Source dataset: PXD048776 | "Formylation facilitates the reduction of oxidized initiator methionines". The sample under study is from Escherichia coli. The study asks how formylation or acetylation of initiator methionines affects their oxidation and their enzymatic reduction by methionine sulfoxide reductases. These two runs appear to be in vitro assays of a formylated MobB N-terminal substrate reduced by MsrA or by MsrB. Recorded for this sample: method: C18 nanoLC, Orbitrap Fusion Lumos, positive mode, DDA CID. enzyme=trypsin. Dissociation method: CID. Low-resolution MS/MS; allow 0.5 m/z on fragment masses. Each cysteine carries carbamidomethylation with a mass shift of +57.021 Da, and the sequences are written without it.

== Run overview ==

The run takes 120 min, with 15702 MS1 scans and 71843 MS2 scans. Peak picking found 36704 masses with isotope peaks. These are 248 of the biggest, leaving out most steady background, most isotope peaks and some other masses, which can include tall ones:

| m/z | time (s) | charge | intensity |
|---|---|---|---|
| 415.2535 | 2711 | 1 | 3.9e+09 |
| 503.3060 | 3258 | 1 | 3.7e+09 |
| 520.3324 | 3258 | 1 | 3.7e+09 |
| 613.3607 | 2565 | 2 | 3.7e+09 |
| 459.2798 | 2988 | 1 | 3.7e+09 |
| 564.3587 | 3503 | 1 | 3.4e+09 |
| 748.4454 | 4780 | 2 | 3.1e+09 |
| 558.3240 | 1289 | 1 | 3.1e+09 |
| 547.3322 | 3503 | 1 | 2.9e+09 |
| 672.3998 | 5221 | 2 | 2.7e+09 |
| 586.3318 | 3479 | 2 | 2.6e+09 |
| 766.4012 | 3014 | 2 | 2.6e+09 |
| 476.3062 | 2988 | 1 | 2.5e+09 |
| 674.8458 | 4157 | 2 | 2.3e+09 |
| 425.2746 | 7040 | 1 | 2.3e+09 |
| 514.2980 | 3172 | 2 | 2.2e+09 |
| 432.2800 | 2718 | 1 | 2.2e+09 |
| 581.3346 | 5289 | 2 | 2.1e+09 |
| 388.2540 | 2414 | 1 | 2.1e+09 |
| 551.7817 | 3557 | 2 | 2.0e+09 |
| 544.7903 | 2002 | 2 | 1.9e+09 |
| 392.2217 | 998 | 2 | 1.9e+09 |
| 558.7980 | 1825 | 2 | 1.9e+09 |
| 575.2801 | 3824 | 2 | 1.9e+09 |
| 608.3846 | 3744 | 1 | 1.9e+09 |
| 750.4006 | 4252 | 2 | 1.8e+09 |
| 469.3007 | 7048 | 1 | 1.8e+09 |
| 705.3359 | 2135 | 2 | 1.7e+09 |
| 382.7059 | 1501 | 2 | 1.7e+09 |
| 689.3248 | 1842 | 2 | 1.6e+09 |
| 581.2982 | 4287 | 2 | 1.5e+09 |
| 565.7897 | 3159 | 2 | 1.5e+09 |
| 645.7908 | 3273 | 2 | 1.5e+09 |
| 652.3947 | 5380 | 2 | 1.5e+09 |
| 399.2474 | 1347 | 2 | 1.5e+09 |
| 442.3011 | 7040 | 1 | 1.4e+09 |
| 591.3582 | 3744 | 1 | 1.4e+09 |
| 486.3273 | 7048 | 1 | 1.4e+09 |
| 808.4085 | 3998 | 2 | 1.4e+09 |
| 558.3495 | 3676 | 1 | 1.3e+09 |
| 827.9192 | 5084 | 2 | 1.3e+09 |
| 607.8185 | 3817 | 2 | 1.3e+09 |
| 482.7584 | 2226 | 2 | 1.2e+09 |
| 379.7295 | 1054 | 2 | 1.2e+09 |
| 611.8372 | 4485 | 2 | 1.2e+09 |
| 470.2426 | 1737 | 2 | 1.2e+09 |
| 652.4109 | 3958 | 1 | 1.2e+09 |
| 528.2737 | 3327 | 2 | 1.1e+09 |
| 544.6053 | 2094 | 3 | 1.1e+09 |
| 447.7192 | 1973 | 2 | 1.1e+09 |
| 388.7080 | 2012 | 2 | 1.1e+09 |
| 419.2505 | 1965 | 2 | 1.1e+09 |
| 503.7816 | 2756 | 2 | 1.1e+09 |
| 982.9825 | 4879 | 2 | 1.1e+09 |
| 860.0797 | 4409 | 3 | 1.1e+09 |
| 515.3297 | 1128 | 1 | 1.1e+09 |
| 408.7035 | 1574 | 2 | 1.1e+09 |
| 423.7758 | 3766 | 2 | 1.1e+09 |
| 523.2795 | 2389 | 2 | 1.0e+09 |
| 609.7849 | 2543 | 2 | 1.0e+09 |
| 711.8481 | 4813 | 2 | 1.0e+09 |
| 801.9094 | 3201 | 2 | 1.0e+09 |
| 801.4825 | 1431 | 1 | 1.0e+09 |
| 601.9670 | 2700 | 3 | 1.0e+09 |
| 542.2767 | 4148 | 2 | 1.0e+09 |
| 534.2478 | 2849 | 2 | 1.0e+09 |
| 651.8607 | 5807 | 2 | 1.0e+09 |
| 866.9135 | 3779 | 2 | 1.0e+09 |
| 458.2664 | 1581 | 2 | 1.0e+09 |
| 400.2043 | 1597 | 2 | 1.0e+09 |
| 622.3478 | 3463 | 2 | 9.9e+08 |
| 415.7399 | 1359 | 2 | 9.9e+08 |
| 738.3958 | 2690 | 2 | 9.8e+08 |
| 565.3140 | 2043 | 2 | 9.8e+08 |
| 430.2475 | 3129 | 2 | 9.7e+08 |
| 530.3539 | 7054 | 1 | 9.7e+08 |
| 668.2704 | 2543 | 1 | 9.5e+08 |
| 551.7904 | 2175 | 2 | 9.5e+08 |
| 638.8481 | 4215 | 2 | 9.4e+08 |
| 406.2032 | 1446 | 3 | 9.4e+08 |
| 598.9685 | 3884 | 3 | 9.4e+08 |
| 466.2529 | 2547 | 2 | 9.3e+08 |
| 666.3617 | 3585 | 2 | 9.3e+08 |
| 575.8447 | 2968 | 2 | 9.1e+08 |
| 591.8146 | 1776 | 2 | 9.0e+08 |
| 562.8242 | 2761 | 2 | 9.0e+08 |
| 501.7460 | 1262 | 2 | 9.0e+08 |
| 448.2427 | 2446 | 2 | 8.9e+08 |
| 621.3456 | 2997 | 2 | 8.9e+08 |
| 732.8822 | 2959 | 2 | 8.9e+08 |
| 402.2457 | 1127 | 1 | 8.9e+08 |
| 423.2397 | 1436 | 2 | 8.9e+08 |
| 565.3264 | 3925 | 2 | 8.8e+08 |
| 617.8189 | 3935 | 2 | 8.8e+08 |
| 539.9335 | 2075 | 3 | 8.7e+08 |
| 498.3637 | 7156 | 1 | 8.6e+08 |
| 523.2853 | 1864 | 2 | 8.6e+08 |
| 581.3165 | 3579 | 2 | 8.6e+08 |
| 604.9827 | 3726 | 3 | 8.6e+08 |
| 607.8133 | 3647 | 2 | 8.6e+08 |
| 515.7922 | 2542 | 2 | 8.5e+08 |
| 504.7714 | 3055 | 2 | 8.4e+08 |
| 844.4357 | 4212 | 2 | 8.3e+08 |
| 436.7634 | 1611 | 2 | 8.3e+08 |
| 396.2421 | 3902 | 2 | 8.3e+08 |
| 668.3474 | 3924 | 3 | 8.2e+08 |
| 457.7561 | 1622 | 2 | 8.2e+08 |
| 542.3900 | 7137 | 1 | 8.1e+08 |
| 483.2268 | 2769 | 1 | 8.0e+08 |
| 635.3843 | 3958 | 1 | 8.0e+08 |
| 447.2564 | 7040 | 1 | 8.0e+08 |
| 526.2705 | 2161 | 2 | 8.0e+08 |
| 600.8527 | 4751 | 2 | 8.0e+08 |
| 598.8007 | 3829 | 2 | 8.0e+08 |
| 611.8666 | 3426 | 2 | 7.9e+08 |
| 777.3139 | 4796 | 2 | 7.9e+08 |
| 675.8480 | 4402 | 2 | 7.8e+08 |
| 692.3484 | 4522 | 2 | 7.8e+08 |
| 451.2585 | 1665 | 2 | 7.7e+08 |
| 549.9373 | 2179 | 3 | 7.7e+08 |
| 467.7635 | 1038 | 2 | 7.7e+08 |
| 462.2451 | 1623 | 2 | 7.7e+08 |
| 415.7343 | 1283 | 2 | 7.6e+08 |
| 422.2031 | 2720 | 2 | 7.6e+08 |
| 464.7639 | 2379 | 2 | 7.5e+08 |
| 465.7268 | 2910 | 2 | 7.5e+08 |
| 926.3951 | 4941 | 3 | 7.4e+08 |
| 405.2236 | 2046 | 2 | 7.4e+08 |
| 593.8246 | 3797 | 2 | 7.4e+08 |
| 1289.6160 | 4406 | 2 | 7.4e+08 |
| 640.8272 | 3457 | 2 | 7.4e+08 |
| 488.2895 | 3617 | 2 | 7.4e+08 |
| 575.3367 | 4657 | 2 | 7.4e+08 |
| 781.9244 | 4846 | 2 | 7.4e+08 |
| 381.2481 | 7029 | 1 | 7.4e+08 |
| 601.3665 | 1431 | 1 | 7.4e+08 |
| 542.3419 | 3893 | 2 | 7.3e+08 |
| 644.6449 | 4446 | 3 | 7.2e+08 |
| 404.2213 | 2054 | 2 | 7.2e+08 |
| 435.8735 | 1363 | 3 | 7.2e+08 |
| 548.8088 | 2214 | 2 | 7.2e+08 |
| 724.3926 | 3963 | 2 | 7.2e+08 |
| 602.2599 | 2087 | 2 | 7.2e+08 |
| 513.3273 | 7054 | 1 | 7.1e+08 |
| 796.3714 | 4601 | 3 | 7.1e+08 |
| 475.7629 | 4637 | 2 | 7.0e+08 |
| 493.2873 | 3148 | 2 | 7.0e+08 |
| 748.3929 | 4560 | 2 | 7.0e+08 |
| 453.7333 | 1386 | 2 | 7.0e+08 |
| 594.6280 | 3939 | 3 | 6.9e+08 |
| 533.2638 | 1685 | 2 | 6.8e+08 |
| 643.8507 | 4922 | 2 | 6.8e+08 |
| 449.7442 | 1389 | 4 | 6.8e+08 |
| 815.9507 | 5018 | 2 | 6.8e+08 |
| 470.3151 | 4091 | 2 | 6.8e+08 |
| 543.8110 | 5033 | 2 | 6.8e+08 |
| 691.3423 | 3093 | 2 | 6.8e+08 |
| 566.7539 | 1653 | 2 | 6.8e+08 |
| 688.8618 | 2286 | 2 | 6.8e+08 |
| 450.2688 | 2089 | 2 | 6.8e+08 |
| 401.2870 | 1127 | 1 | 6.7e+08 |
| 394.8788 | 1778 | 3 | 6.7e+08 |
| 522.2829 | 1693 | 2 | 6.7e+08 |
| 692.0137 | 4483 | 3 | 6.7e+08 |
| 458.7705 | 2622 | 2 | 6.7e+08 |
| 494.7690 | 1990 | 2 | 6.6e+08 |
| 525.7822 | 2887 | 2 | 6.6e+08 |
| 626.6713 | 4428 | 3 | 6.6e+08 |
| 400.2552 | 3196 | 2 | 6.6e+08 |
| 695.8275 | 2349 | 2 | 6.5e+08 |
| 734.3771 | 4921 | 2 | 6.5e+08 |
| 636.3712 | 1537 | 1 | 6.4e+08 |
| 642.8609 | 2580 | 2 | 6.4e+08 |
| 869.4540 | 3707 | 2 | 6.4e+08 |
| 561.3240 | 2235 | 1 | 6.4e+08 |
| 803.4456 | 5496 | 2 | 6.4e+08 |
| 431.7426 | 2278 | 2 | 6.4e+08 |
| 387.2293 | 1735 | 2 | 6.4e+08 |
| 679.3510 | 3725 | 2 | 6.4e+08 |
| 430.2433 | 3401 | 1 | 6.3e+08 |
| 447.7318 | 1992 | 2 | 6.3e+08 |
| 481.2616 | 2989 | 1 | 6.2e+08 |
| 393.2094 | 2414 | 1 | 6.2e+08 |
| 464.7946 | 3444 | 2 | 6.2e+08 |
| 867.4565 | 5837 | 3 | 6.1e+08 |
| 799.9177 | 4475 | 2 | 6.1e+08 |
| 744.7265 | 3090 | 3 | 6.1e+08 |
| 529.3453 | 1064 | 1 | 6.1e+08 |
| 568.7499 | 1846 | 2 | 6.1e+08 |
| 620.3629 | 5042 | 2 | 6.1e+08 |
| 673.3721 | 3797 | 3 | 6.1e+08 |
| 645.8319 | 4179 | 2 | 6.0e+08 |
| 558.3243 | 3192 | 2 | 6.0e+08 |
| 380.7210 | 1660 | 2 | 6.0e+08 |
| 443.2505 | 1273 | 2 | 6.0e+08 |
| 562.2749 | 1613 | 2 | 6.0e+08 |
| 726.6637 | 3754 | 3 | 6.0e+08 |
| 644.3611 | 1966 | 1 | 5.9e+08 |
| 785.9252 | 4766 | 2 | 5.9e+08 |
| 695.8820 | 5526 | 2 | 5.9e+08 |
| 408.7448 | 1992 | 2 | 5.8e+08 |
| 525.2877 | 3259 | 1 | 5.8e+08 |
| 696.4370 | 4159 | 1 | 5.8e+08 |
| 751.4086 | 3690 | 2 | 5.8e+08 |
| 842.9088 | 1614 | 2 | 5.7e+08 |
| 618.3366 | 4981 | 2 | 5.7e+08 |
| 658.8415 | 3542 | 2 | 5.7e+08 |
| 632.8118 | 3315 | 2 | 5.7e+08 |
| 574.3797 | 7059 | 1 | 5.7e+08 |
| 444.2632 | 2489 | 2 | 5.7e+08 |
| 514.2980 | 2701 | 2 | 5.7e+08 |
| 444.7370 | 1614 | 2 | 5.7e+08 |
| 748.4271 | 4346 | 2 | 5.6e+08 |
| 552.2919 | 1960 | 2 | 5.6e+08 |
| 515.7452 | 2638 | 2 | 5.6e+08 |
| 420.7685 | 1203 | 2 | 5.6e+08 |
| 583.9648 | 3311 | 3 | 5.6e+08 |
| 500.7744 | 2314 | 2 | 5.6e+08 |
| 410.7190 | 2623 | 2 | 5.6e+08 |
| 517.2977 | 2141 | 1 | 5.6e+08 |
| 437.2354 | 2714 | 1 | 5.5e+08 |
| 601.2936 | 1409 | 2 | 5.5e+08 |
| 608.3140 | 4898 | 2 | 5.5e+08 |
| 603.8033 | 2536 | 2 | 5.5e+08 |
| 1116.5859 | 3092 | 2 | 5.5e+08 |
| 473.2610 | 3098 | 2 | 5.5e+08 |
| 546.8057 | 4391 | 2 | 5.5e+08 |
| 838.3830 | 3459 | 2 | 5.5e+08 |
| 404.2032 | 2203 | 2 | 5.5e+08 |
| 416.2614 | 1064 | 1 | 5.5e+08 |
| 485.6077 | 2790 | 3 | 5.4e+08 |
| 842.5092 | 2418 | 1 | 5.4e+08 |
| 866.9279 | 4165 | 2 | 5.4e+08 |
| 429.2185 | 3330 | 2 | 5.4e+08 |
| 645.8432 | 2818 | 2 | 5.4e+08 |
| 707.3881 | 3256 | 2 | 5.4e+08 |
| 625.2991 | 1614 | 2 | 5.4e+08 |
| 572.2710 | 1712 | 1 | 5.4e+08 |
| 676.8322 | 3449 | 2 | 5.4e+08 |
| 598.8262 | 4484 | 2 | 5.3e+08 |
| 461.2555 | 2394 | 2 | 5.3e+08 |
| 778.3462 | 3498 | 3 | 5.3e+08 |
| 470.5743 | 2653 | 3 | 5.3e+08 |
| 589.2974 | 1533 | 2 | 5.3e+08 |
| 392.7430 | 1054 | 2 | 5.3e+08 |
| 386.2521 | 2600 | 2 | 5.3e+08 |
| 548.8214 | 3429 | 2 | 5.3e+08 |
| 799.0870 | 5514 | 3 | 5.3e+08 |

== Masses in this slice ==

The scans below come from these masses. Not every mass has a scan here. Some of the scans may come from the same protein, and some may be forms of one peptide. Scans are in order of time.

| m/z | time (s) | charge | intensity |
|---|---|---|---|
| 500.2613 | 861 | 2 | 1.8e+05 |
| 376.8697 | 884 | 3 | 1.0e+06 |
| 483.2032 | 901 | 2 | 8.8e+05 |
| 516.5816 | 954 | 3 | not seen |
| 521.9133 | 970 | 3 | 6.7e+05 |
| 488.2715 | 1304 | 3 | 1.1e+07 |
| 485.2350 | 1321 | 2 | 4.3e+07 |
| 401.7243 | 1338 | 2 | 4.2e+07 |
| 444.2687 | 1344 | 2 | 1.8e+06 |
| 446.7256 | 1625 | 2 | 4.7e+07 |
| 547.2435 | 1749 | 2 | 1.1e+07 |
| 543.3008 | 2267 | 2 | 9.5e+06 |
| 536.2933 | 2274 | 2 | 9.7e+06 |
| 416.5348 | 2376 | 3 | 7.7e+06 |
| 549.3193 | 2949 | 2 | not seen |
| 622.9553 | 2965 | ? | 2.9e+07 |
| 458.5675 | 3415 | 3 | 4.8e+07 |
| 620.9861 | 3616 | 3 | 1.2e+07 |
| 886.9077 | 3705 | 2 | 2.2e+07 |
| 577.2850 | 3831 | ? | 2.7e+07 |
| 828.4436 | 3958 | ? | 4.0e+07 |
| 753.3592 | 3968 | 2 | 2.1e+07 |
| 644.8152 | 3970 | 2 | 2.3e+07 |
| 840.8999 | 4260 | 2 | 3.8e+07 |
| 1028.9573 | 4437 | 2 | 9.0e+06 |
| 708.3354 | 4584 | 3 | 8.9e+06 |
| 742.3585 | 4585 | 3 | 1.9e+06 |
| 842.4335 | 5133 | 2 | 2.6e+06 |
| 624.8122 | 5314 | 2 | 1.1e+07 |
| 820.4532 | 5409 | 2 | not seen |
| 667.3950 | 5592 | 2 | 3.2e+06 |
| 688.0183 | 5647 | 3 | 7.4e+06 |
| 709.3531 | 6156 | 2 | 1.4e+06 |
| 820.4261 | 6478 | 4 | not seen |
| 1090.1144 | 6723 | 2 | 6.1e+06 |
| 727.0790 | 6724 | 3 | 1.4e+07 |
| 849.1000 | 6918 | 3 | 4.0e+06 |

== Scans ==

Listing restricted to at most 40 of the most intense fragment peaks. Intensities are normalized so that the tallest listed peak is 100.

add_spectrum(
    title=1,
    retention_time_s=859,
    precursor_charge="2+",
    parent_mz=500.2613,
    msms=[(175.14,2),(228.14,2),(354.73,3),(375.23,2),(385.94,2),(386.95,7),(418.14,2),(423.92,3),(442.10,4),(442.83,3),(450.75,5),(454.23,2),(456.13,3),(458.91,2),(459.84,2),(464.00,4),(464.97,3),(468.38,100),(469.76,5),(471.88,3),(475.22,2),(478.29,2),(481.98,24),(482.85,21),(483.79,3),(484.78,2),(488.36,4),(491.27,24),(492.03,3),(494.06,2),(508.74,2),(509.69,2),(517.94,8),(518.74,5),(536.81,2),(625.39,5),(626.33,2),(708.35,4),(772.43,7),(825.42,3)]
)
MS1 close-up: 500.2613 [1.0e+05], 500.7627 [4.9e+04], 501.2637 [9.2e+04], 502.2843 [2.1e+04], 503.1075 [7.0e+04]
Peak annotations: {"y1": 175.14, "y4": 488.36, "y5": 625.39, "y6": 772.43, "y6++": 386.95, "y7++": 450.75, "b2": 228.14, "b3": 375.23, "b7": 825.42, "prec-H2O++": 491.27, "y5 isotope": 626.33}
Top candidate: VQM(ox)HANKR - confident, 99%
Protein: Elongation factor G (fusA, P0A6N0)

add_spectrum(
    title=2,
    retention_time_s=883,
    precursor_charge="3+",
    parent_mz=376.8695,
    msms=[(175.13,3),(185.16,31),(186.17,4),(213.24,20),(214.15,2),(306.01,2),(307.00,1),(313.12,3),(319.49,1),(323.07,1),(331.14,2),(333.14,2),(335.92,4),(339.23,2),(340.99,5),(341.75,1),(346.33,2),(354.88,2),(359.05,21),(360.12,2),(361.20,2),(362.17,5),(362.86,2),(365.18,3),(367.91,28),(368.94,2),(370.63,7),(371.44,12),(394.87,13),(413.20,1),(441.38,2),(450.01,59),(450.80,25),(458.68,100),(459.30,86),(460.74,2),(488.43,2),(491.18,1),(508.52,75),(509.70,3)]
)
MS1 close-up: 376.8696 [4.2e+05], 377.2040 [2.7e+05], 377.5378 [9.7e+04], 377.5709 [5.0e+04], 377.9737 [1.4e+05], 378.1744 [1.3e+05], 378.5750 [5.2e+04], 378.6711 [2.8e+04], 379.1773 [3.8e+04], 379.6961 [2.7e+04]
Peak annotations: {"y1": 175.13, "y6++": 394.87, "y7++": 458.68, "y8++": 508.52, "b2": 213.24, "a2": 185.16}
Top candidate: IVQM(diox)HANKR - fairly confident, 90%
Protein: Elongation factor G (fusA, P0A6N0)

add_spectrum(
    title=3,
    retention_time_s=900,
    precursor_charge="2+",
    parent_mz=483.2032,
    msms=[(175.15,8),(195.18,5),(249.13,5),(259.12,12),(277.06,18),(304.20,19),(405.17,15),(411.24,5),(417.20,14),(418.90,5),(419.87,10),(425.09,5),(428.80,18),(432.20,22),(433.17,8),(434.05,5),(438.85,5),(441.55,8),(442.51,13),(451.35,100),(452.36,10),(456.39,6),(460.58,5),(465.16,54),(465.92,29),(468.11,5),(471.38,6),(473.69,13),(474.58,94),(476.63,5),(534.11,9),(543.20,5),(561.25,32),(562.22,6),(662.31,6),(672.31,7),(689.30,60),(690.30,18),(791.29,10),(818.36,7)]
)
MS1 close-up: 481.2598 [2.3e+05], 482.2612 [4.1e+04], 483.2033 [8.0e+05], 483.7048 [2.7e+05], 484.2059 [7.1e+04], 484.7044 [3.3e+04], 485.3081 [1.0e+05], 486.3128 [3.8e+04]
Peak annotations: {"y1": 175.15, "y2": 304.20, "y3": 432.20, "y4": 561.25, "y5": 689.30, "y6": 818.36, "b2": 277.06, "b3": 405.17, "b4": 534.11, "b5": 662.31, "b6": 791.29, "y4-H2O": 543.20, "y5-NH3": 672.31, "b2-H2O": 259.12, "a2": 249.13, "prec-H2O++": 474.58, "y3 isotope": 433.17, "y4 isotope": 562.22, "y5 isotope": 690.30}
Top candidate: M(ox)EQEQER - confident, 99%
Protein: Elongation factor G (fusA, P0A6N0)

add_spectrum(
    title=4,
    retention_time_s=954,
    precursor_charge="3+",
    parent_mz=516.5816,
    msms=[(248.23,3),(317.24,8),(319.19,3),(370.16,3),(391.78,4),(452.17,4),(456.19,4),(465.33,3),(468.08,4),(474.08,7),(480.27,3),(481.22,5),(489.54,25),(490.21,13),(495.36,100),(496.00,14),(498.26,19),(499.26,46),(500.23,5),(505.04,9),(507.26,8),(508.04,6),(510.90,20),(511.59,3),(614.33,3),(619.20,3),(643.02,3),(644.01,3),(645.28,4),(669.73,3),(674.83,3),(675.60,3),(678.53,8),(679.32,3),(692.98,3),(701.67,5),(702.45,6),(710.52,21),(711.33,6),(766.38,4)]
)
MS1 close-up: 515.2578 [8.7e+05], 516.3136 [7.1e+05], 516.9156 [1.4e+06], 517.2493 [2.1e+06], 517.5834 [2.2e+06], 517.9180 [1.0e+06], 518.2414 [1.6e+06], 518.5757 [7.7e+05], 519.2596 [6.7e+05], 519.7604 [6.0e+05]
Peak annotations: {"y4": 490.21, "y5": 619.20, "y6": 766.38, "y7++": 452.17, "y11++": 674.83, "y12++": 710.52, "b6": 645.28, "b7++": 391.78, "b8++": 465.33, "prec-H2O+++": 510.90}
Top candidate: KANM(ox)LAHM(ox)ETQNK - confident, 99%
Protein: Periplasmic chaperone Spy (spy, Q8XDZ4)

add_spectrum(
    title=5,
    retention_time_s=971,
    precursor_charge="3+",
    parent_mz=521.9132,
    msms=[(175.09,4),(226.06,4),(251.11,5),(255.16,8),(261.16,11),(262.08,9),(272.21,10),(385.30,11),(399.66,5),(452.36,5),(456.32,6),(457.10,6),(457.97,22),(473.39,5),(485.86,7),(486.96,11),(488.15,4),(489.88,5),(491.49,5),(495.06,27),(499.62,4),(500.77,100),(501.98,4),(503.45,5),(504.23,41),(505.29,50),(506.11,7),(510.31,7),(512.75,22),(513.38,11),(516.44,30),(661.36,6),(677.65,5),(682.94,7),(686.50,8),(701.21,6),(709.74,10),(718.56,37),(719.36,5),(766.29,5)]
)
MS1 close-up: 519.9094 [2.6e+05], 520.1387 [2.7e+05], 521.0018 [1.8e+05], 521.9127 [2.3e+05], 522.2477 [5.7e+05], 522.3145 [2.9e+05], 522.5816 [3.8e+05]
Compared with scan 4, this peptide measures about 15.99 Da heavier. Recurring here: scan 4's y6 and y7++. Shifted by that mass, divided by the ion's charge: that scan's b6 to 661.36, b7++ to 399.66, y11++ to 682.94, y12++ to 718.56.
Peak annotations: {"y2": 261.16, "y6": 766.29, "y7++": 452.36, "y11++": 682.94, "y12++": 718.56, "b6": 661.36, "b7++": 399.66}
Top candidate: KANM(diox)LAHM(ox)ETQNK - fairly confident, 85%
Protein: Periplasmic chaperone Spy (spy, Q8XDZ4)

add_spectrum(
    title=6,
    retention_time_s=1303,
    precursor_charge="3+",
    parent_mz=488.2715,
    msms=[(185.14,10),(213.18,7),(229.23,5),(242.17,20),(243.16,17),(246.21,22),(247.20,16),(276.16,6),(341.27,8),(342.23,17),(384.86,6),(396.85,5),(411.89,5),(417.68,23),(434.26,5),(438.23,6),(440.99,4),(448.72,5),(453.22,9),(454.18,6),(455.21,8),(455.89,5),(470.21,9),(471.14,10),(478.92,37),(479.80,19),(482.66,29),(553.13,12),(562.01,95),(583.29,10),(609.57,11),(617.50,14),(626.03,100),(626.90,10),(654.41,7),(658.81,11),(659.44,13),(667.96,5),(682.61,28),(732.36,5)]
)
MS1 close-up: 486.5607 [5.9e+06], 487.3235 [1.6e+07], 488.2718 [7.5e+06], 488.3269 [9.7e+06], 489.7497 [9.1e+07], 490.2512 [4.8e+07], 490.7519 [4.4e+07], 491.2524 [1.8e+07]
Peak annotations: {"y2": 246.21, "y5": 583.29, "y6": 654.41, "y7++": 384.86, "y9++": 448.72, "y11++": 562.01, "y12++": 626.03, "y12+++": 417.68, "y13++": 682.61, "b2": 213.18, "b3": 341.27, "b4": 438.23, "b9++": 440.99, "b12++": 609.57, "b13++": 658.81, "y2-NH3": 229.23, "a2": 185.14, "prec-H2O+++": 482.66}
Top candidate: VLKPEAGNAEHAVK - confident, 99%
Protein: Phosphoglucomutase (pgm, P36938)

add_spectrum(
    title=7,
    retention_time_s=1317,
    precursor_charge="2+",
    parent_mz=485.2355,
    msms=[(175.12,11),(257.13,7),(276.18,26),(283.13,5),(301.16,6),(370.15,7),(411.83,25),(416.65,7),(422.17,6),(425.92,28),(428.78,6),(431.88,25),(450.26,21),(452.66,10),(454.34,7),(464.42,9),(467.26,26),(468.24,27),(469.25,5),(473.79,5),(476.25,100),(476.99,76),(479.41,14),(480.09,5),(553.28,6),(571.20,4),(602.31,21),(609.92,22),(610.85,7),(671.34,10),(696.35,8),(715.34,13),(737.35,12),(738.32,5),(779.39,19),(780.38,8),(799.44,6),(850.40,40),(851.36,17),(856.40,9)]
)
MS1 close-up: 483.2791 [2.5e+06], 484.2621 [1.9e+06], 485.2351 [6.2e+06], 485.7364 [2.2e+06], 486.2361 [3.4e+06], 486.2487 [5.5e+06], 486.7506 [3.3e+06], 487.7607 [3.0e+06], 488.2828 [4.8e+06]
Peak annotations: {"y6": 571.20, "y8": 799.44, "y9": 856.40, "y9++": 428.78, "b8": 779.39, "b9": 850.40, "b9++": 425.92, "y4-H2O": 301.16, "y6-H2O": 553.28, "b3-NH3": 283.13, "prec-H2O++": 476.25, "b8 isotope": 780.38, "b9 isotope": 851.36}
Top candidate: IGEVHDGAAT - confident, 99%
Protein: Elongation factor G (fusA, P0A6N0)

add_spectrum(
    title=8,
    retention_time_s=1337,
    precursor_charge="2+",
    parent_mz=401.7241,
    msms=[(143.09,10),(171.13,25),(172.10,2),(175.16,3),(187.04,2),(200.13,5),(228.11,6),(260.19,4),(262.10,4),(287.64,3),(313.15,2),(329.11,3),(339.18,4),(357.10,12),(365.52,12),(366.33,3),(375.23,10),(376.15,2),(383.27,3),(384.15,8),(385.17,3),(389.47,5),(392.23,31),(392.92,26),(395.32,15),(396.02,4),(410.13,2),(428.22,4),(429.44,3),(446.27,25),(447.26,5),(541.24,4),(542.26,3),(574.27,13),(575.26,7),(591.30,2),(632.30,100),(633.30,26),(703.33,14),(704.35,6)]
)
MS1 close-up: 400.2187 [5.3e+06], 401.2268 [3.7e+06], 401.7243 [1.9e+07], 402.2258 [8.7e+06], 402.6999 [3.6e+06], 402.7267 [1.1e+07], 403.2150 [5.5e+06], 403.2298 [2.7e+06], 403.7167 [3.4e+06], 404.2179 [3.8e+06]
Peak annotations: {"y1": 175.16, "y2": 262.10, "y3": 375.23, "y4": 446.27, "y6": 632.30, "y7": 703.33, "b2": 171.13, "b3": 228.11, "b4": 357.10, "b6": 541.24, "b4-H2O": 339.18, "b5-H2O": 410.13, "a2": 143.09, "a3": 200.13, "a4": 329.11, "prec-H2O++": 392.23, "y3 isotope": 376.15, "y4 isotope": 447.26, "y6 isotope": 633.30, "y7 isotope": 704.35}
Top candidate: VAGEALSR - fairly confident, 90%

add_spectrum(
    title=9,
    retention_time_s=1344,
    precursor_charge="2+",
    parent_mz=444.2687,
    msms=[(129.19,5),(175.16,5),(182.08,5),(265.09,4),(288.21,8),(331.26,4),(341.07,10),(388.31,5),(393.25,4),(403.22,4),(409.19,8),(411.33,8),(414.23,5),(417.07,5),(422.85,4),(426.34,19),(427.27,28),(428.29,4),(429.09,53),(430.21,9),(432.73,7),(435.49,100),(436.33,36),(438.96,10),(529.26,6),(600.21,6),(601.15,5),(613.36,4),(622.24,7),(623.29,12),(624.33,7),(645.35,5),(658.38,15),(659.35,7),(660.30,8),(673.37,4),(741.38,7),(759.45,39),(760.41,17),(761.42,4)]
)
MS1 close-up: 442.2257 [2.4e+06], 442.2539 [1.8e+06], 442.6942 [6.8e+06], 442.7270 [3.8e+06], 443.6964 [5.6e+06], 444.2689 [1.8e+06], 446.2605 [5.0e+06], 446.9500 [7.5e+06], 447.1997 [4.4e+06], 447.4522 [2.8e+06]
Peak annotations: {"y1": 175.16, "y2": 288.21, "y4": 430.21, "y6": 658.38, "y7": 759.45, "b6": 600.21, "y7-H2O": 741.38, "b3-H2O": 341.07, "a3": 331.26, "prec-H2O++": 435.49, "y6 isotope": 659.35, "y7 isotope": 760.41}
Top candidate: KTEVAALR - confident, 99%
Protein: Methylglyoxal reductase YeaE (yeaE, P76234)

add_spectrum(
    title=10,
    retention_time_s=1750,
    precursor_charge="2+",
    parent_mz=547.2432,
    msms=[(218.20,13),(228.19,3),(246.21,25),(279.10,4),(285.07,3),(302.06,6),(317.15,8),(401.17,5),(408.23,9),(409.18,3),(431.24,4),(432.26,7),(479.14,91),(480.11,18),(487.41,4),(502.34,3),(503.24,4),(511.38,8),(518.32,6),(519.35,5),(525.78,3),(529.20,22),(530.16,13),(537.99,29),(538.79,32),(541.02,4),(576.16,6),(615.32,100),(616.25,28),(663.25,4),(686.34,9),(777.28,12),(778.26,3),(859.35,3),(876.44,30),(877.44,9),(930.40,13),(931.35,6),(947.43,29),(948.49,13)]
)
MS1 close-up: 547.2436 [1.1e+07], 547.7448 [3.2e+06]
Peak annotations: {"y2": 218.20, "y3": 317.15, "y4": 431.24, "y5": 518.32, "y6": 615.32, "y7": 686.34, "y9": 930.40, "b2": 279.10, "b3": 408.23, "b4": 479.14, "b5": 576.16, "b6": 663.25, "b7": 777.28, "b8": 876.44, "b9": 947.43, "b8-NH3": 859.35, "b3 isotope": 409.18, "b4 isotope": 480.11, "y6 isotope": 616.25, "b7 isotope": 778.26, "b8 isotope": 877.44, "y9 isotope": 931.35, "b9 isotope": 948.49}
Top candidate: YDEAPSNVAQ - confident, 99%
Protein: Elongation factor G (fusA, P0A6N0)

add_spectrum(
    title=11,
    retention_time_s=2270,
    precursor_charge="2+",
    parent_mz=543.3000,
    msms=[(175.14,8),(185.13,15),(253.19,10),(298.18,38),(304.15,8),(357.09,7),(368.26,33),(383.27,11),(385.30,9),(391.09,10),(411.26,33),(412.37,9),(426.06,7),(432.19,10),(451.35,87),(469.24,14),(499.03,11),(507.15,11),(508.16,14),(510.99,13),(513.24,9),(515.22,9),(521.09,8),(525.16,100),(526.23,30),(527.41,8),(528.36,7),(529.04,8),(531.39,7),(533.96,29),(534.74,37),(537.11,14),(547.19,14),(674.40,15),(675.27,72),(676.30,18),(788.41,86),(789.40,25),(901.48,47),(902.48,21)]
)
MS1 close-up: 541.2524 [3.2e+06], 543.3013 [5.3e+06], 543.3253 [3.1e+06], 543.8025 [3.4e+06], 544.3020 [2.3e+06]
Peak annotations: {"y1": 175.14, "y2": 304.15, "y3": 432.19, "y4": 547.19, "y5": 675.27, "y6": 788.41, "y7": 901.48, "y7++": 451.35, "b2": 185.13, "b3": 298.18, "b4": 411.26, "a4": 383.27, "prec-H2O++": 534.74, "b4 isotope": 412.37, "y5 isotope": 676.30, "y6 isotope": 789.40, "y7 isotope": 902.48}
Top candidate: AIILQDQER - confident, 99%
Protein: HTH-type transcriptional regulator UidR (uidR, P0ACT8)

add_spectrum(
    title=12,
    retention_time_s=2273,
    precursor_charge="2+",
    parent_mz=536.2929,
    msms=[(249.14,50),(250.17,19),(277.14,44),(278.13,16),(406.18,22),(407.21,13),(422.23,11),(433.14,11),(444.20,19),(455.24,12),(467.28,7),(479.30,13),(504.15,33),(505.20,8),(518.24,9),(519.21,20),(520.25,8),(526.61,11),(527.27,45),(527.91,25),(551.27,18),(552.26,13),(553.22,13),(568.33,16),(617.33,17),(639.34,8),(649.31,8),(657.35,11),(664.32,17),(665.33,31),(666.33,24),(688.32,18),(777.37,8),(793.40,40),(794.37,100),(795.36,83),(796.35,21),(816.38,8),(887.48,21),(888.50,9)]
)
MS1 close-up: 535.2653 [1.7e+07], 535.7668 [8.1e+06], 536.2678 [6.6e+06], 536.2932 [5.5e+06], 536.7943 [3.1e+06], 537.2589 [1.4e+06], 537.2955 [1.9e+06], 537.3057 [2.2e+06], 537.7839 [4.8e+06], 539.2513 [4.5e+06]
Peak annotations: {"y3": 433.14, "y4": 504.15, "y5": 617.33, "y6": 688.32, "y7": 816.38, "y8": 887.48, "y8++": 444.20, "b5": 455.24, "b6": 568.33, "b7": 639.34, "b6-NH3": 551.27, "prec-H2O++": 527.27, "y4 isotope": 505.20, "y8 isotope": 888.50}
Top candidate: AIAQAIAEER - confident, 99%
Protein: Phosphoglucomutase (pgm, P36938)

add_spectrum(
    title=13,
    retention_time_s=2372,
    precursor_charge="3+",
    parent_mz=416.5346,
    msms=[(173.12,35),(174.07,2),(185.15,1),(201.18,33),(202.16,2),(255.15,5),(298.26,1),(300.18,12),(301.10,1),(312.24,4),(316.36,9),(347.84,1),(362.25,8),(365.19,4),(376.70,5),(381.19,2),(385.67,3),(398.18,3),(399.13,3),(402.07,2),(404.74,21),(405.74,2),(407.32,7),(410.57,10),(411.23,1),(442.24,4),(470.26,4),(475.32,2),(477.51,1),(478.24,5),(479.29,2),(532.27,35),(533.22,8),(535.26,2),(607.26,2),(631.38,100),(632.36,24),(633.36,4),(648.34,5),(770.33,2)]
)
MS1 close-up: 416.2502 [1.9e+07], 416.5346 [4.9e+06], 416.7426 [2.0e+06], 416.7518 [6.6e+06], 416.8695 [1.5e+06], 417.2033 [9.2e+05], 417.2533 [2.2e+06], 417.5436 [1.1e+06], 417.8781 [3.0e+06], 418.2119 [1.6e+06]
Peak annotations: {"y3": 365.19, "y4": 478.24, "b7": 770.33, "b7++": 385.67, "b8++": 442.24, "b6-H2O++": 312.24, "b7-H2O++": 376.70, "prec-H2O+++": 410.57, "y4 isotope": 479.29}
Top candidate: HDVDSSELAFK - leaning, 75%
Protein: Elongation factor G (fusA, P0A6N0), if the peptide is right

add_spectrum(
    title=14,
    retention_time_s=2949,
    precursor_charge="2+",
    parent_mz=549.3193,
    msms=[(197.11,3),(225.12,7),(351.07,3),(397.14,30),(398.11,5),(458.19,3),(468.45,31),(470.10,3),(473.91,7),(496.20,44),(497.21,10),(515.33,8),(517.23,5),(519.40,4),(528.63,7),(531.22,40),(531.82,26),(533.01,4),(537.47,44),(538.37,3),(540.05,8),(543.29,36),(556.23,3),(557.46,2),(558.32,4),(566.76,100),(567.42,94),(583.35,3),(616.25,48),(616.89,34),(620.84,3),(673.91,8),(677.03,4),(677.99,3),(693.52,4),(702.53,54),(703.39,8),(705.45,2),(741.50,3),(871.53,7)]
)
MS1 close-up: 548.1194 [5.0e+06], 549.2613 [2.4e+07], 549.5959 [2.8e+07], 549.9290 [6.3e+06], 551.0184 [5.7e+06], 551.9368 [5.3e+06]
Peak annotations: {"y4": 458.19, "y5": 515.33, "y8": 871.53, "b4": 470.10, "b5": 583.35}
Top candidate: LIDQLGPVSR - fairly confident, 90%
Protein: DNA-binding transcriptional repressor Mlc (mlc, P50456)

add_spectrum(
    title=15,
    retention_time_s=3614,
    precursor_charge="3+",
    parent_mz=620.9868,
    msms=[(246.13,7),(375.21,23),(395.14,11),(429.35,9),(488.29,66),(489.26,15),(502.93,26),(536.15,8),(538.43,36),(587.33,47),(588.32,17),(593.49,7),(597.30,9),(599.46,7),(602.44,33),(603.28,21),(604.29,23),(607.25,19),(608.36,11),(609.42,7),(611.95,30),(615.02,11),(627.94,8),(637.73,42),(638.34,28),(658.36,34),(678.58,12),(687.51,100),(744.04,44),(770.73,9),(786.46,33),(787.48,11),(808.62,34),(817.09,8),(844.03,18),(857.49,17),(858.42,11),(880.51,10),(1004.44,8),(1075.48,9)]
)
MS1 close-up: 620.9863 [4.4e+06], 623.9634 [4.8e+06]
Peak annotations: {"y2": 246.13, "y3": 375.21, "y4": 488.29, "y5": 587.33, "y6": 658.36, "y7": 786.46, "y8": 857.49, "y8++": 429.35, "y12++": 627.94, "b5": 607.25, "b9": 1004.44, "b9++": 502.93, "b10": 1075.48, "b10++": 538.43, "b11++": 602.44, "b12++": 637.73, "b13++": 687.51, "b14++": 744.04, "b15++": 808.62, "b16++": 844.03, "b11-H2O++": 593.49, "b13-H2O++": 678.58, "b4 or y10++": 536.15, "prec-H2O+++": 615.02, "y4 isotope": 489.26, "y5 isotope": 588.32, "y7 isotope": 787.48, "y8 isotope": 858.42}
Top candidate: KYDEAPSNVAQAVIEAR - confident, 99%
Protein: Elongation factor G (fusA, P0A6N0)

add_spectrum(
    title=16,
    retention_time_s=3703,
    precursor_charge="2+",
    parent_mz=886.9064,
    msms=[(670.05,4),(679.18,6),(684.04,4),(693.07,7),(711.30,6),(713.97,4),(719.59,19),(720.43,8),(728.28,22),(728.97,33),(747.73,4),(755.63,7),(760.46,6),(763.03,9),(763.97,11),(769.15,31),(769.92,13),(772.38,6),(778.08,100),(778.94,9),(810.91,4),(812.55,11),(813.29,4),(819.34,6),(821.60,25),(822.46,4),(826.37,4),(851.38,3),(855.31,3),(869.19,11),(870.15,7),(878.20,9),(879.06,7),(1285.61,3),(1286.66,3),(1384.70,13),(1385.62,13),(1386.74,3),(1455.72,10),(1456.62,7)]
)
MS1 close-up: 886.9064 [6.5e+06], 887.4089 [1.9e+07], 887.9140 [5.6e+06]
Peak annotations: {"b6": 711.30, "b7": 826.37, "b11": 1285.61, "b12": 1384.70, "b13": 1455.72, "b13++": 728.28, "b14++": 778.08, "b15++": 821.60, "prec-H2O++": 878.20, "b11 isotope": 1286.66, "b12 isotope": 1385.62, "b13 isotope": 1456.62}
Top candidate: VHFQQADDDNDVAVSL - leaning, 80%
Protein: PTS system galactitol-specific EIIA component (gatA, P69814), if the peptide is right

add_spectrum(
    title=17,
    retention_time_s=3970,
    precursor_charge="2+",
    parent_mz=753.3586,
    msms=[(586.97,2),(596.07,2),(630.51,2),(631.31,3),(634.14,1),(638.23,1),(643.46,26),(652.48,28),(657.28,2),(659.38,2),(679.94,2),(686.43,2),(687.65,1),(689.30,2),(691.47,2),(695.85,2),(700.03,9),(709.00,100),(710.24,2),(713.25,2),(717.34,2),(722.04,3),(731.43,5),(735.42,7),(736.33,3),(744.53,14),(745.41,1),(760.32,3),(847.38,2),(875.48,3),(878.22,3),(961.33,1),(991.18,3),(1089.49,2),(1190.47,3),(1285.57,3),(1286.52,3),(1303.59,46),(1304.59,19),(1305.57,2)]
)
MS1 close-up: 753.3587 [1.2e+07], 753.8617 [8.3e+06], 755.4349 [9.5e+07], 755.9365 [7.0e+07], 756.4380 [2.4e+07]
Peak annotations: {"y8": 875.48, "b5": 631.31, "b6": 760.32, "b7": 847.38, "b9": 1089.49, "b10": 1190.47, "b11": 1303.59, "b11-H2O": 1285.57, "prec-H2O++": 744.53, "b11 isotope": 1304.59}
Top candidate: VWTDEESNQTIIA - confident, 99%
Protein: Elongation factor G (fusA, P0A6N0)

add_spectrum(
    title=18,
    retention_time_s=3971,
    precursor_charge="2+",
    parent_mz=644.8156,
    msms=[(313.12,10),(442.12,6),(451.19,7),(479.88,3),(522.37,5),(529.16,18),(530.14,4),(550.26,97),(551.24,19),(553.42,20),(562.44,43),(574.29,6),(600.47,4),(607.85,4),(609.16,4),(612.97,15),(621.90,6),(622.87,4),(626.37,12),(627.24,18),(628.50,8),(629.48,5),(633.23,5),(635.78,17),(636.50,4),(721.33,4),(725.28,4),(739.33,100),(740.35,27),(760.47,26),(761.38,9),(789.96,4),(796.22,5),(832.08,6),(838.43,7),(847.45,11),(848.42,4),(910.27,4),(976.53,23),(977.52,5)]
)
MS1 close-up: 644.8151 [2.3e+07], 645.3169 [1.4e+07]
Peak annotations: {"y2": 313.12, "y3": 442.12, "y4": 529.16, "y6": 739.33, "y7": 838.43, "b4": 451.19, "b5": 550.26, "b7": 760.47, "b8": 847.45, "b9": 976.53, "b10++": 562.44, "y6-H2O": 721.33, "b10-H2O++": 553.42, "a5": 522.37, "prec-H2O++": 635.78, "y4 isotope": 530.14, "b5 isotope": 551.24, "y6 isotope": 740.35, "b7 isotope": 761.38, "b8 isotope": 848.42, "b9 isotope": 977.52}
Top candidate: IHAEVPLSEM(ox)F - confident, 99%
Protein: Elongation factor G (fusA, P0A6N0)

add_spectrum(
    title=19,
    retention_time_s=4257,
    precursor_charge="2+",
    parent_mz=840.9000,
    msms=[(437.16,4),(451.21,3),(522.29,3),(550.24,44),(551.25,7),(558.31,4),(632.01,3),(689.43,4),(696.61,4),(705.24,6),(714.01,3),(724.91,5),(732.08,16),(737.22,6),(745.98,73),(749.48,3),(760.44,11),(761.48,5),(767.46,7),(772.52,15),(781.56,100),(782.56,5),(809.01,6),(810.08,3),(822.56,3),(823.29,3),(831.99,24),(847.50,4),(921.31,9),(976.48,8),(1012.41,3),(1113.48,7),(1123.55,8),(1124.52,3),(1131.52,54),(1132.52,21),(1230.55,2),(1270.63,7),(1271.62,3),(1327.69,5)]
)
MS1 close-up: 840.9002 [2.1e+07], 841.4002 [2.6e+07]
Relative to scan 18, the neutral mass is about 392.17 Da heavier. The peaks in common include scan 18's b4, b5, b7, b8 and b9. Shifted by that mass: scan 18's y2 to 705.24 (y6 here), y4 to 921.31 (y8 here), y6 to 1131.52 (y10 here), y7 to 1230.55 (y11 here).
Peak annotations: {"y5": 558.31, "y6": 705.24, "y8": 921.31, "y10": 1131.52, "y11": 1230.55, "b4": 451.21, "b5": 550.24, "b7": 760.44, "b8": 847.50, "b9": 976.48, "b10": 1123.55, "b11": 1270.63, "b12": 1327.69, "b13++": 745.98, "b14++": 781.56, "y10-H2O": 1113.48, "b14-H2O++": 772.52, "a5": 522.29, "prec-H2O++": 831.99, "b5 isotope": 551.25, "b7 isotope": 761.48, "b10 isotope": 1124.52, "y10 isotope": 1132.52, "b11 isotope": 1271.62}
Top candidate: IHAEVPLSEM(ox)FGYAT - confident, 99%
Protein: Elongation factor G (fusA, P0A6N0)

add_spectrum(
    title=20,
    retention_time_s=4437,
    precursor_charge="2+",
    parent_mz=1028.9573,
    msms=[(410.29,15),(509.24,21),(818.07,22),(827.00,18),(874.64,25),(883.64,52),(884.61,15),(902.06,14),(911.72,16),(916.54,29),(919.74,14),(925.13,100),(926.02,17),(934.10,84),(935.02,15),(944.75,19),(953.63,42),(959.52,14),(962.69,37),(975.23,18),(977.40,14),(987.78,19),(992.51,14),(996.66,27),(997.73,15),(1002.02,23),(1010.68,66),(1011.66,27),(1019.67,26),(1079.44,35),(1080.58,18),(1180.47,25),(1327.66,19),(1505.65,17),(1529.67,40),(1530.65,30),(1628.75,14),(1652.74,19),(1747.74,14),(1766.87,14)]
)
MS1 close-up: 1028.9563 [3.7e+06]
Peak annotations: no ion series assigned
Top candidate: none found

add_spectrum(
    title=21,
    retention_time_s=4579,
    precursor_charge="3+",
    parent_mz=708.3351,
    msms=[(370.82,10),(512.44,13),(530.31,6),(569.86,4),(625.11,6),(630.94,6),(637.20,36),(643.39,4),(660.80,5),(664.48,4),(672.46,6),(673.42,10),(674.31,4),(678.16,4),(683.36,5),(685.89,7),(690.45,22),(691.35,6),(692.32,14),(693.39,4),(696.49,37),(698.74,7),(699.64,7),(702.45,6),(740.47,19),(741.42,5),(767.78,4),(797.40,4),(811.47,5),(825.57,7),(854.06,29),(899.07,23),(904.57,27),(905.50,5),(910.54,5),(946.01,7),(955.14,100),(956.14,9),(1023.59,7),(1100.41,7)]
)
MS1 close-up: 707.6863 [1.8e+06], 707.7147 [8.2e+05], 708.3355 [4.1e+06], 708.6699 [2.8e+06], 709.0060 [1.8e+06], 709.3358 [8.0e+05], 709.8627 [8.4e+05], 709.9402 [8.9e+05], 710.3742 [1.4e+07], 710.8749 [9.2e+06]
Peak annotations: no ion series assigned
Top candidate: unassigned

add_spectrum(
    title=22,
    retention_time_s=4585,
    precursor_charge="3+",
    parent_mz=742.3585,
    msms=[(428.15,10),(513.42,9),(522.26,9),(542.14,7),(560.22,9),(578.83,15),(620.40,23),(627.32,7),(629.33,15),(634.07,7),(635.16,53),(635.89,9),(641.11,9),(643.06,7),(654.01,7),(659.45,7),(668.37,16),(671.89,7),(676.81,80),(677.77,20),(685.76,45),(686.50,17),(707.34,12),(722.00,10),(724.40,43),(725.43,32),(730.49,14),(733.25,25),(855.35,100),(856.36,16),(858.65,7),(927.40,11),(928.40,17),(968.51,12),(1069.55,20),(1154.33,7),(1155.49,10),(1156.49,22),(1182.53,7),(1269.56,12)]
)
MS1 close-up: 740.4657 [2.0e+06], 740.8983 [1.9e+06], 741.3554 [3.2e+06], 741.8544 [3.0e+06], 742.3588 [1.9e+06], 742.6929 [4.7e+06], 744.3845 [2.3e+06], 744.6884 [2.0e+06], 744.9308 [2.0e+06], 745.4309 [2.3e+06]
Peak annotations: {"y7": 855.35, "y7++": 428.15, "y8": 968.51, "y9": 1069.55, "y10": 1182.53, "y11++": 627.32, "b9++": 522.26, "b10": 1156.49, "b10++": 578.83, "b11++": 629.33, "b12++": 685.76, "b9-H2O++": 513.42, "b11-H2O++": 620.40, "b12-H2O++": 676.81, "y7 isotope": 856.36}
Top candidate: VHTEYNNNALTLPDYFTGR - fairly confident, 90%
Protein: Sodium/proline symporter (putP, P07117)

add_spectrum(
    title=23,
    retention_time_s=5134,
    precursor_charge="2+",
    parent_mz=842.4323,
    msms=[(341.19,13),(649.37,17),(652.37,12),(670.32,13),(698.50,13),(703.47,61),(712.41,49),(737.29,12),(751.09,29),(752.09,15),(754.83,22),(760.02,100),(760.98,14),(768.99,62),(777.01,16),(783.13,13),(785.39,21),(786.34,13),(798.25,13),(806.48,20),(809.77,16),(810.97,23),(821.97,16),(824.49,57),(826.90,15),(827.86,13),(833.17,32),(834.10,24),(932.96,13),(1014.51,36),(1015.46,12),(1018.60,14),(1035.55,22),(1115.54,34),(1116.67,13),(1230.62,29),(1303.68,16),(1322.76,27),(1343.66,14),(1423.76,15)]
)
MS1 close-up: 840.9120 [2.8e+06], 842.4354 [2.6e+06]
Peak annotations: {"y9": 1014.51, "y10": 1115.54, "y11": 1230.62, "y12": 1343.66, "b3": 341.19, "b6": 670.32, "b8": 824.49, "b12": 1322.76, "b13": 1423.76, "b13++": 712.41, "b14++": 768.99, "y14-H2O++": 777.01, "b6-H2O": 652.37, "b8-H2O": 806.48, "prec-H2O++": 833.17, "y9 isotope": 1015.46, "y10 isotope": 1116.67}
Top candidate: INIIDTPGHVDFTIE - confident, 99%
Protein: Elongation factor G (fusA, P0A6N0)

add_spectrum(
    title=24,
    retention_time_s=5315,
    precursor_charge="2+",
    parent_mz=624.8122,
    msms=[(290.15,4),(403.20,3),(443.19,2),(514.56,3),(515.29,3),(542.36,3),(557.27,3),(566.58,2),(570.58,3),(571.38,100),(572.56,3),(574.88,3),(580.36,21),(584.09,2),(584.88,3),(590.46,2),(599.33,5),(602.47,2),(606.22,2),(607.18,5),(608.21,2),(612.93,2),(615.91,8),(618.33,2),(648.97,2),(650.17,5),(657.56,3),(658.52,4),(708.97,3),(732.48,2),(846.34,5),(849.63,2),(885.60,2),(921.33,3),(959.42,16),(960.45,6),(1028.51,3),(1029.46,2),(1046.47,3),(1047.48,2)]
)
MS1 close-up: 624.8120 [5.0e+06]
Peak annotations: {"y3": 290.15, "y4": 403.20, "y6": 599.33, "b5": 650.17, "b7": 846.34, "b8": 959.42, "b9": 1046.47, "b10++": 580.36, "b9-H2O": 1028.51, "prec-H2O++": 615.91, "b8 isotope": 960.45, "b9-H2O isotope": 1029.46, "b9 isotope": 1047.48}
Top candidate: M(ox)EFPEPVISIA - fairly confident, 85%
Protein: Elongation factor G (fusA, P0A6N0)

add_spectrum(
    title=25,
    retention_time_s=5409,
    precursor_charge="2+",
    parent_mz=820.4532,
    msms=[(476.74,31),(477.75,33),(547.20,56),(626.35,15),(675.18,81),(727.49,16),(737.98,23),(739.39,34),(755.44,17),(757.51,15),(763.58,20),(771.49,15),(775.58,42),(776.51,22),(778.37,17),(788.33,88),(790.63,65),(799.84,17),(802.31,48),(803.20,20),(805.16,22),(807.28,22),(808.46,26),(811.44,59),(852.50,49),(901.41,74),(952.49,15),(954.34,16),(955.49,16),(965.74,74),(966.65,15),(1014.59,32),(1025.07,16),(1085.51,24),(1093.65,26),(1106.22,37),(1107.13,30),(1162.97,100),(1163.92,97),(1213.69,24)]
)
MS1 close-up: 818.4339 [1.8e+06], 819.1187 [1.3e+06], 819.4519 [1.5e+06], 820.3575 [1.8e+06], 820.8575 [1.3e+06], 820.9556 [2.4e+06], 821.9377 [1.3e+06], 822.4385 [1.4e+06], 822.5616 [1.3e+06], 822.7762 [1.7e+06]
Against scan 11, this peptide measures about 554.31 Da heavier. Shared peaks include that scan's y4, y5, y6 and y7. Moved by the same mass: scan 11's b2 to 739.39 (b7 here), b3 to 852.50 (b8 here).
Peak annotations: {"y4": 547.20, "y5": 675.18, "y6": 788.33, "y7": 901.41, "y8": 1014.59, "y9": 1085.51, "y10": 1213.69, "b6": 626.35, "b7": 739.39, "b8": 852.50, "b10": 1093.65, "prec-H2O++": 811.44}
Top candidate: EALIQAIILQDQER - confident, 99%
Protein: HTH-type transcriptional regulator UidR (uidR, P0ACT8)

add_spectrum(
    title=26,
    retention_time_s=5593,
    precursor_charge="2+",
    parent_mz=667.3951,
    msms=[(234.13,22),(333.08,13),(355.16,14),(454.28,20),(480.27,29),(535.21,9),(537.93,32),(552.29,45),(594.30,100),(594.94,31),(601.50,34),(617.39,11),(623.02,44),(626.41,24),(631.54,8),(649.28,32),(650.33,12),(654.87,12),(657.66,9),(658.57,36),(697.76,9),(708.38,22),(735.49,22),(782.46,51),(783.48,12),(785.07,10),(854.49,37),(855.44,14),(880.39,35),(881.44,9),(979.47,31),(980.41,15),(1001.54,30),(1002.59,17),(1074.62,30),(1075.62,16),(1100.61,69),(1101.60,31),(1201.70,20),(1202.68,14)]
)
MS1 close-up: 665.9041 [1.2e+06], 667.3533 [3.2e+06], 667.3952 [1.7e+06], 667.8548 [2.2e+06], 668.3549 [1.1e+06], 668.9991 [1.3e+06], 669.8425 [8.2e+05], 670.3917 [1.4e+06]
Peak annotations: {"y8": 782.46, "b6": 552.29, "b7": 649.28, "b11": 1074.62, "b6-NH3": 535.21, "b7-H2O": 631.54, "prec-H2O++": 658.57, "b7 isotope": 650.33, "y8 isotope": 783.48, "b11 isotope": 1075.62}
Top candidate: LGANPVPLQLAIGA - fairly confident, 90%
Protein: Elongation factor G (fusA, P0A6N0)

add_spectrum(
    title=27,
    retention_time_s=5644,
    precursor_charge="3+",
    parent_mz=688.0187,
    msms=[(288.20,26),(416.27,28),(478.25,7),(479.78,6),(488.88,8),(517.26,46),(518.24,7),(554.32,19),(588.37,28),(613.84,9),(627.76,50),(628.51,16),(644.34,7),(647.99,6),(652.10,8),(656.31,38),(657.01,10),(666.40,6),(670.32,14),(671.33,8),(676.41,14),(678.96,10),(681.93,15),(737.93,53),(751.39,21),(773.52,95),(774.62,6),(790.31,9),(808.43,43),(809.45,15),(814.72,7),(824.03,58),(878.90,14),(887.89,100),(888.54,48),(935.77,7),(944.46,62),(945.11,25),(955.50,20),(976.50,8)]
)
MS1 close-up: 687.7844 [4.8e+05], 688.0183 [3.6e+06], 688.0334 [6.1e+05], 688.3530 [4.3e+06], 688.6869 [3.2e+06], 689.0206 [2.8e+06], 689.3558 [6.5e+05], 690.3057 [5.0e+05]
Peak annotations: {"y2": 288.20, "y3": 416.27, "y4": 517.26, "y5": 588.37, "y6": 751.39, "y7": 808.43, "y8": 955.50, "y8++": 478.25, "y11++": 652.10, "b9": 976.50, "b9++": 488.88, "b10++": 554.32, "b11++": 627.76, "b12++": 656.31, "b13++": 737.93, "b14++": 773.52, "b15++": 824.03, "b16++": 887.89, "b17++": 944.46, "b9-H2O++": 479.78, "b16-H2O++": 878.90, "y4 isotope": 518.24, "y7 isotope": 809.45}
Top candidate: IHAEVPLSEMFGYATQLR - confident, 99%
Protein: Elongation factor G (fusA, P0A6N0)

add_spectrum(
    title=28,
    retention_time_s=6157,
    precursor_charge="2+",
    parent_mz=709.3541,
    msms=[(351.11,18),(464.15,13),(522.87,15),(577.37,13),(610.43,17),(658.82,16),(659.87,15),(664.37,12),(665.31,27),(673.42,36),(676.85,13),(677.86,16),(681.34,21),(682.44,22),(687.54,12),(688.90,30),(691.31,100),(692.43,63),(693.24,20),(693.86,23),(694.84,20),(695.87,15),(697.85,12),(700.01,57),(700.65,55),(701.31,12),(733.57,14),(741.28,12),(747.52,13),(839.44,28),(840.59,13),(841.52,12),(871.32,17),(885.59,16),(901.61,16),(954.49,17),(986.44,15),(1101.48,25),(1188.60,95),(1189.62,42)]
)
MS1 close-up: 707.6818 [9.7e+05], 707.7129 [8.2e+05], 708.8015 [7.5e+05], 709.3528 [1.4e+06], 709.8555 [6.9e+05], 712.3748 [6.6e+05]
Peak annotations: {"y3": 351.11, "y4": 464.15, "y5": 577.37, "y7": 839.44, "y8": 986.44, "y9": 1101.48, "y10": 1188.60, "y11++": 658.82, "b8": 954.49, "prec-H2O++": 700.01, "y7 isotope": 840.59, "y10 isotope": 1189.62}
Top candidate: TQSDFFDIIGFK - confident, 99%
Protein: Regulator of sigma S factor FliZ (fliZ, P52627)

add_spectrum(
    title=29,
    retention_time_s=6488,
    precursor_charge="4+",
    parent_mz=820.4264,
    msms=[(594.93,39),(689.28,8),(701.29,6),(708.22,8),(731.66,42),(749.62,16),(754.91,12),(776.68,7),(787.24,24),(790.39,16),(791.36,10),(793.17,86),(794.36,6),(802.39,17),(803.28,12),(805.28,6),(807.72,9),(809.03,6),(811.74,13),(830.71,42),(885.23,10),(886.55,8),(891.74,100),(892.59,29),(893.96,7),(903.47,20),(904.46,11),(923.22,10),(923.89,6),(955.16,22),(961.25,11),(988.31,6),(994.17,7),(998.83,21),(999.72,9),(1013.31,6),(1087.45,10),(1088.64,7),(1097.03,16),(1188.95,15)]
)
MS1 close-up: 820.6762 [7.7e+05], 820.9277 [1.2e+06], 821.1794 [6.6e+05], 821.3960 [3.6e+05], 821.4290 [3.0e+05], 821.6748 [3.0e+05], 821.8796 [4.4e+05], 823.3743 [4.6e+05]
Peak annotations: {"y15++": 807.72, "y17++": 891.74, "y17+++": 594.93, "y19++": 998.83, "y21++": 1097.03, "y21+++": 731.66, "y23++": 1188.95, "y23+++": 793.17, "y24+++": 830.71, "y26+++": 923.22, "y28+++": 994.17, "b7": 790.39, "b8": 903.47, "b10": 1087.45, "b14++": 749.62, "b7 isotope": 791.36, "b8 isotope": 904.46}
Top candidate: LDAVIDYLPSPVDVPAINGILDDGKDTPAER - fairly confident, 90%
Protein: Elongation factor G (fusA, P0A6N0)

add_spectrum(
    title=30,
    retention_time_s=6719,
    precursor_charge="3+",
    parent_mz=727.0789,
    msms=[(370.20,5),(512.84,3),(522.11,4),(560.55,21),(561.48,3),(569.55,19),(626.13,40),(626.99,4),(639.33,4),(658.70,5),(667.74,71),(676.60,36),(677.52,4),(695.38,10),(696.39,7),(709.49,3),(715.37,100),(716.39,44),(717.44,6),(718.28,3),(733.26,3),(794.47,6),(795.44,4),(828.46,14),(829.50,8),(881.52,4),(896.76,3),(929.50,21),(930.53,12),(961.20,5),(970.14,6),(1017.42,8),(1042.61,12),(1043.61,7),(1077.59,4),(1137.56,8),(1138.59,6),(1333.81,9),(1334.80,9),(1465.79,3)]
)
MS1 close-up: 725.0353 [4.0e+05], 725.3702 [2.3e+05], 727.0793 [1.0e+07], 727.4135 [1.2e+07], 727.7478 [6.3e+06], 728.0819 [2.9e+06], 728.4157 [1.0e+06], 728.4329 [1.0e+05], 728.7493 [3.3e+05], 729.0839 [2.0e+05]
Peak annotations: {"y6": 715.37, "y7": 828.46, "y8": 929.50, "y9": 1042.61, "b6": 695.38, "b7": 794.47, "b10": 1137.56, "b11++": 626.13, "b12++": 676.60, "b10-H2O++": 560.55, "b12-H2O": 1333.81, "b12-H2O++": 667.74, "b10++ or y10-H2O++": 569.55, "y6 isotope": 716.39, "b7 isotope": 795.44, "y7 isotope": 829.50, "y8 isotope": 930.53, "y9 isotope": 1043.61, "b10 isotope": 1138.59, "b12-H2O isotope": 1334.80}
Top candidate: LQQPDIVETLITLPETQLK - fairly confident, 90%
Protein: PTS system galactitol-specific EIIA component (gatA, P69814)

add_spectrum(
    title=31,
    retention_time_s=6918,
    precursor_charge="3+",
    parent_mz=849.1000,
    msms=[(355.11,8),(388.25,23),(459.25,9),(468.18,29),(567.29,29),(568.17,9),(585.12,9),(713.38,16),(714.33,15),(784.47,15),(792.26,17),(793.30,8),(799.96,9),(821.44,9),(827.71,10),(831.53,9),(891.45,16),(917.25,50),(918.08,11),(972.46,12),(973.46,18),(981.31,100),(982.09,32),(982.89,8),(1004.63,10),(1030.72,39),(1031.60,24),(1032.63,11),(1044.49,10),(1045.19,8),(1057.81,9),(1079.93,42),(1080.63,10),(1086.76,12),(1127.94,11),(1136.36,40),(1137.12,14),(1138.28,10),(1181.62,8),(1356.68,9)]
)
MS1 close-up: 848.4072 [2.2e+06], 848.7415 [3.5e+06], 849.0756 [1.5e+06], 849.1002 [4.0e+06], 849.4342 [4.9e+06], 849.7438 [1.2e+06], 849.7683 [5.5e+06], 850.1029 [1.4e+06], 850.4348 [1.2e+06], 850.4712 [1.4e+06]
Peak annotations: {"y3": 388.25, "y4": 459.25, "y7": 792.26, "y8": 891.45, "y9": 1004.63, "y17++": 917.25, "y18++": 981.31, "y19++": 1030.72, "b5": 585.12, "b6": 713.38, "b19++": 1044.49, "b20++": 1079.93, "b21++": 1136.36, "b3-H2O": 355.11, "b4-H2O": 468.18, "b5-H2O": 567.29, "b5-H2O isotope": 568.17, "y7 isotope": 793.30}
Top candidate: EQDLVQPFVEGLADIVDM(ox)AAIQK - fairly confident, 90%
Protein: Phosphoglucomutase (pgm, P36938)

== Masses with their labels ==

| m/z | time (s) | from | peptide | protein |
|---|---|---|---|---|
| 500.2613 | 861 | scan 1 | VQM(ox)HANKR | fusA |
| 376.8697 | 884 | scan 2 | IVQM(diox)HANKR | fusA |
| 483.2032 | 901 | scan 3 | M(ox)EQEQER | fusA |
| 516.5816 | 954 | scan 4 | KANM(ox)LAHM(ox)ETQNK | spy |
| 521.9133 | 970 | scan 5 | KANM(diox)LAHM(ox)ETQNK | spy |
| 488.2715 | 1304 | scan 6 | VLKPEAGNAEHAVK | pgm |
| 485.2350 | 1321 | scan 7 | IGEVHDGAAT | fusA |
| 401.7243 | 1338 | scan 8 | VAGEALSR | - |
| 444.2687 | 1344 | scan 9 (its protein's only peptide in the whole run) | KTEVAALR | yeaE (rests on one peptide) |
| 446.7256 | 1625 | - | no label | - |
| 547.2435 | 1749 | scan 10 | YDEAPSNVAQ | fusA |
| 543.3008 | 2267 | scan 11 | AIILQDQER | uidR |
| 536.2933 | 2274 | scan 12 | AIAQAIAEER | pgm |
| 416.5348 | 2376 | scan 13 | HDVDSSELAFK (uncertain) | fusA, if the peptide is right |
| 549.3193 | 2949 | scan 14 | LIDQLGPVSR | mlc |
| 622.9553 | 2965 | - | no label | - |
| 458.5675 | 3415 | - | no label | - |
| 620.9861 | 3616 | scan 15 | KYDEAPSNVAQAVIEAR | fusA |
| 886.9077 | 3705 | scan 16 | VHFQQADDDNDVAVSL (uncertain) | gatA, if the peptide is right |
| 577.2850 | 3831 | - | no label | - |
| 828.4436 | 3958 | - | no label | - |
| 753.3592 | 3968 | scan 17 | VWTDEESNQTIIA | fusA |
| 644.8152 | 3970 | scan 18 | IHAEVPLSEM(ox)F | fusA |
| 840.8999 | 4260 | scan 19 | IHAEVPLSEM(ox)FGYAT | fusA |
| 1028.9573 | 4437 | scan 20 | no label | - |
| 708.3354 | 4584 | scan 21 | no label | - |
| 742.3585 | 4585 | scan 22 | VHTEYNNNALTLPDYFTGR | putP |
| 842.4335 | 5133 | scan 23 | INIIDTPGHVDFTIE | fusA |
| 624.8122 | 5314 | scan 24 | M(ox)EFPEPVISIA | fusA |
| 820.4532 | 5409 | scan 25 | EALIQAIILQDQER | uidR |
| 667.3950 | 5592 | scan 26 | LGANPVPLQLAIGA | fusA |
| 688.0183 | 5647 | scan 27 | IHAEVPLSEMFGYATQLR | fusA |
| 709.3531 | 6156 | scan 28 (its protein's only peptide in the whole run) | TQSDFFDIIGFK | fliZ (rests on one peptide) |
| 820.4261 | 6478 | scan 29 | LDAVIDYLPSPVDVPAINGILDDGKDTPAER | fusA |
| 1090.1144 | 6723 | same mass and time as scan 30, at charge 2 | LQQPDIVETLITLPETQLK | gatA |
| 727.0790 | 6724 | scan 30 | LQQPDIVETLITLPETQLK | gatA |
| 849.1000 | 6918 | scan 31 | EQDLVQPFVEGLADIVDM(ox)AAIQK | pgm |

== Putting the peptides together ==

- Scans 1, 2, 3, 7, 10, 15, 17, 18, 19, 23, 24, 26, 27 and 29: 14 peptides of Elongation factor G (fusA, P0A6N0). These scans cover residues 40-49, 53-59, 84-98, 162-175, 279-309, 363-371, 409-419, 447-459, 654-671 and 686-702 of its 704 residues. Scan 13 may belong here too.
- Scans 6, 12 and 31: 3 peptides of Phosphoglucomutase (pgm, P36938). These scans cover residues 28-41, 63-72 and 204-226 of its 546 residues.
- Scans 11 and 25: 2 peptides of HTH-type transcriptional regulator UidR (uidR, P0ACT8). These scans cover residues 56-69 of its 196 residues.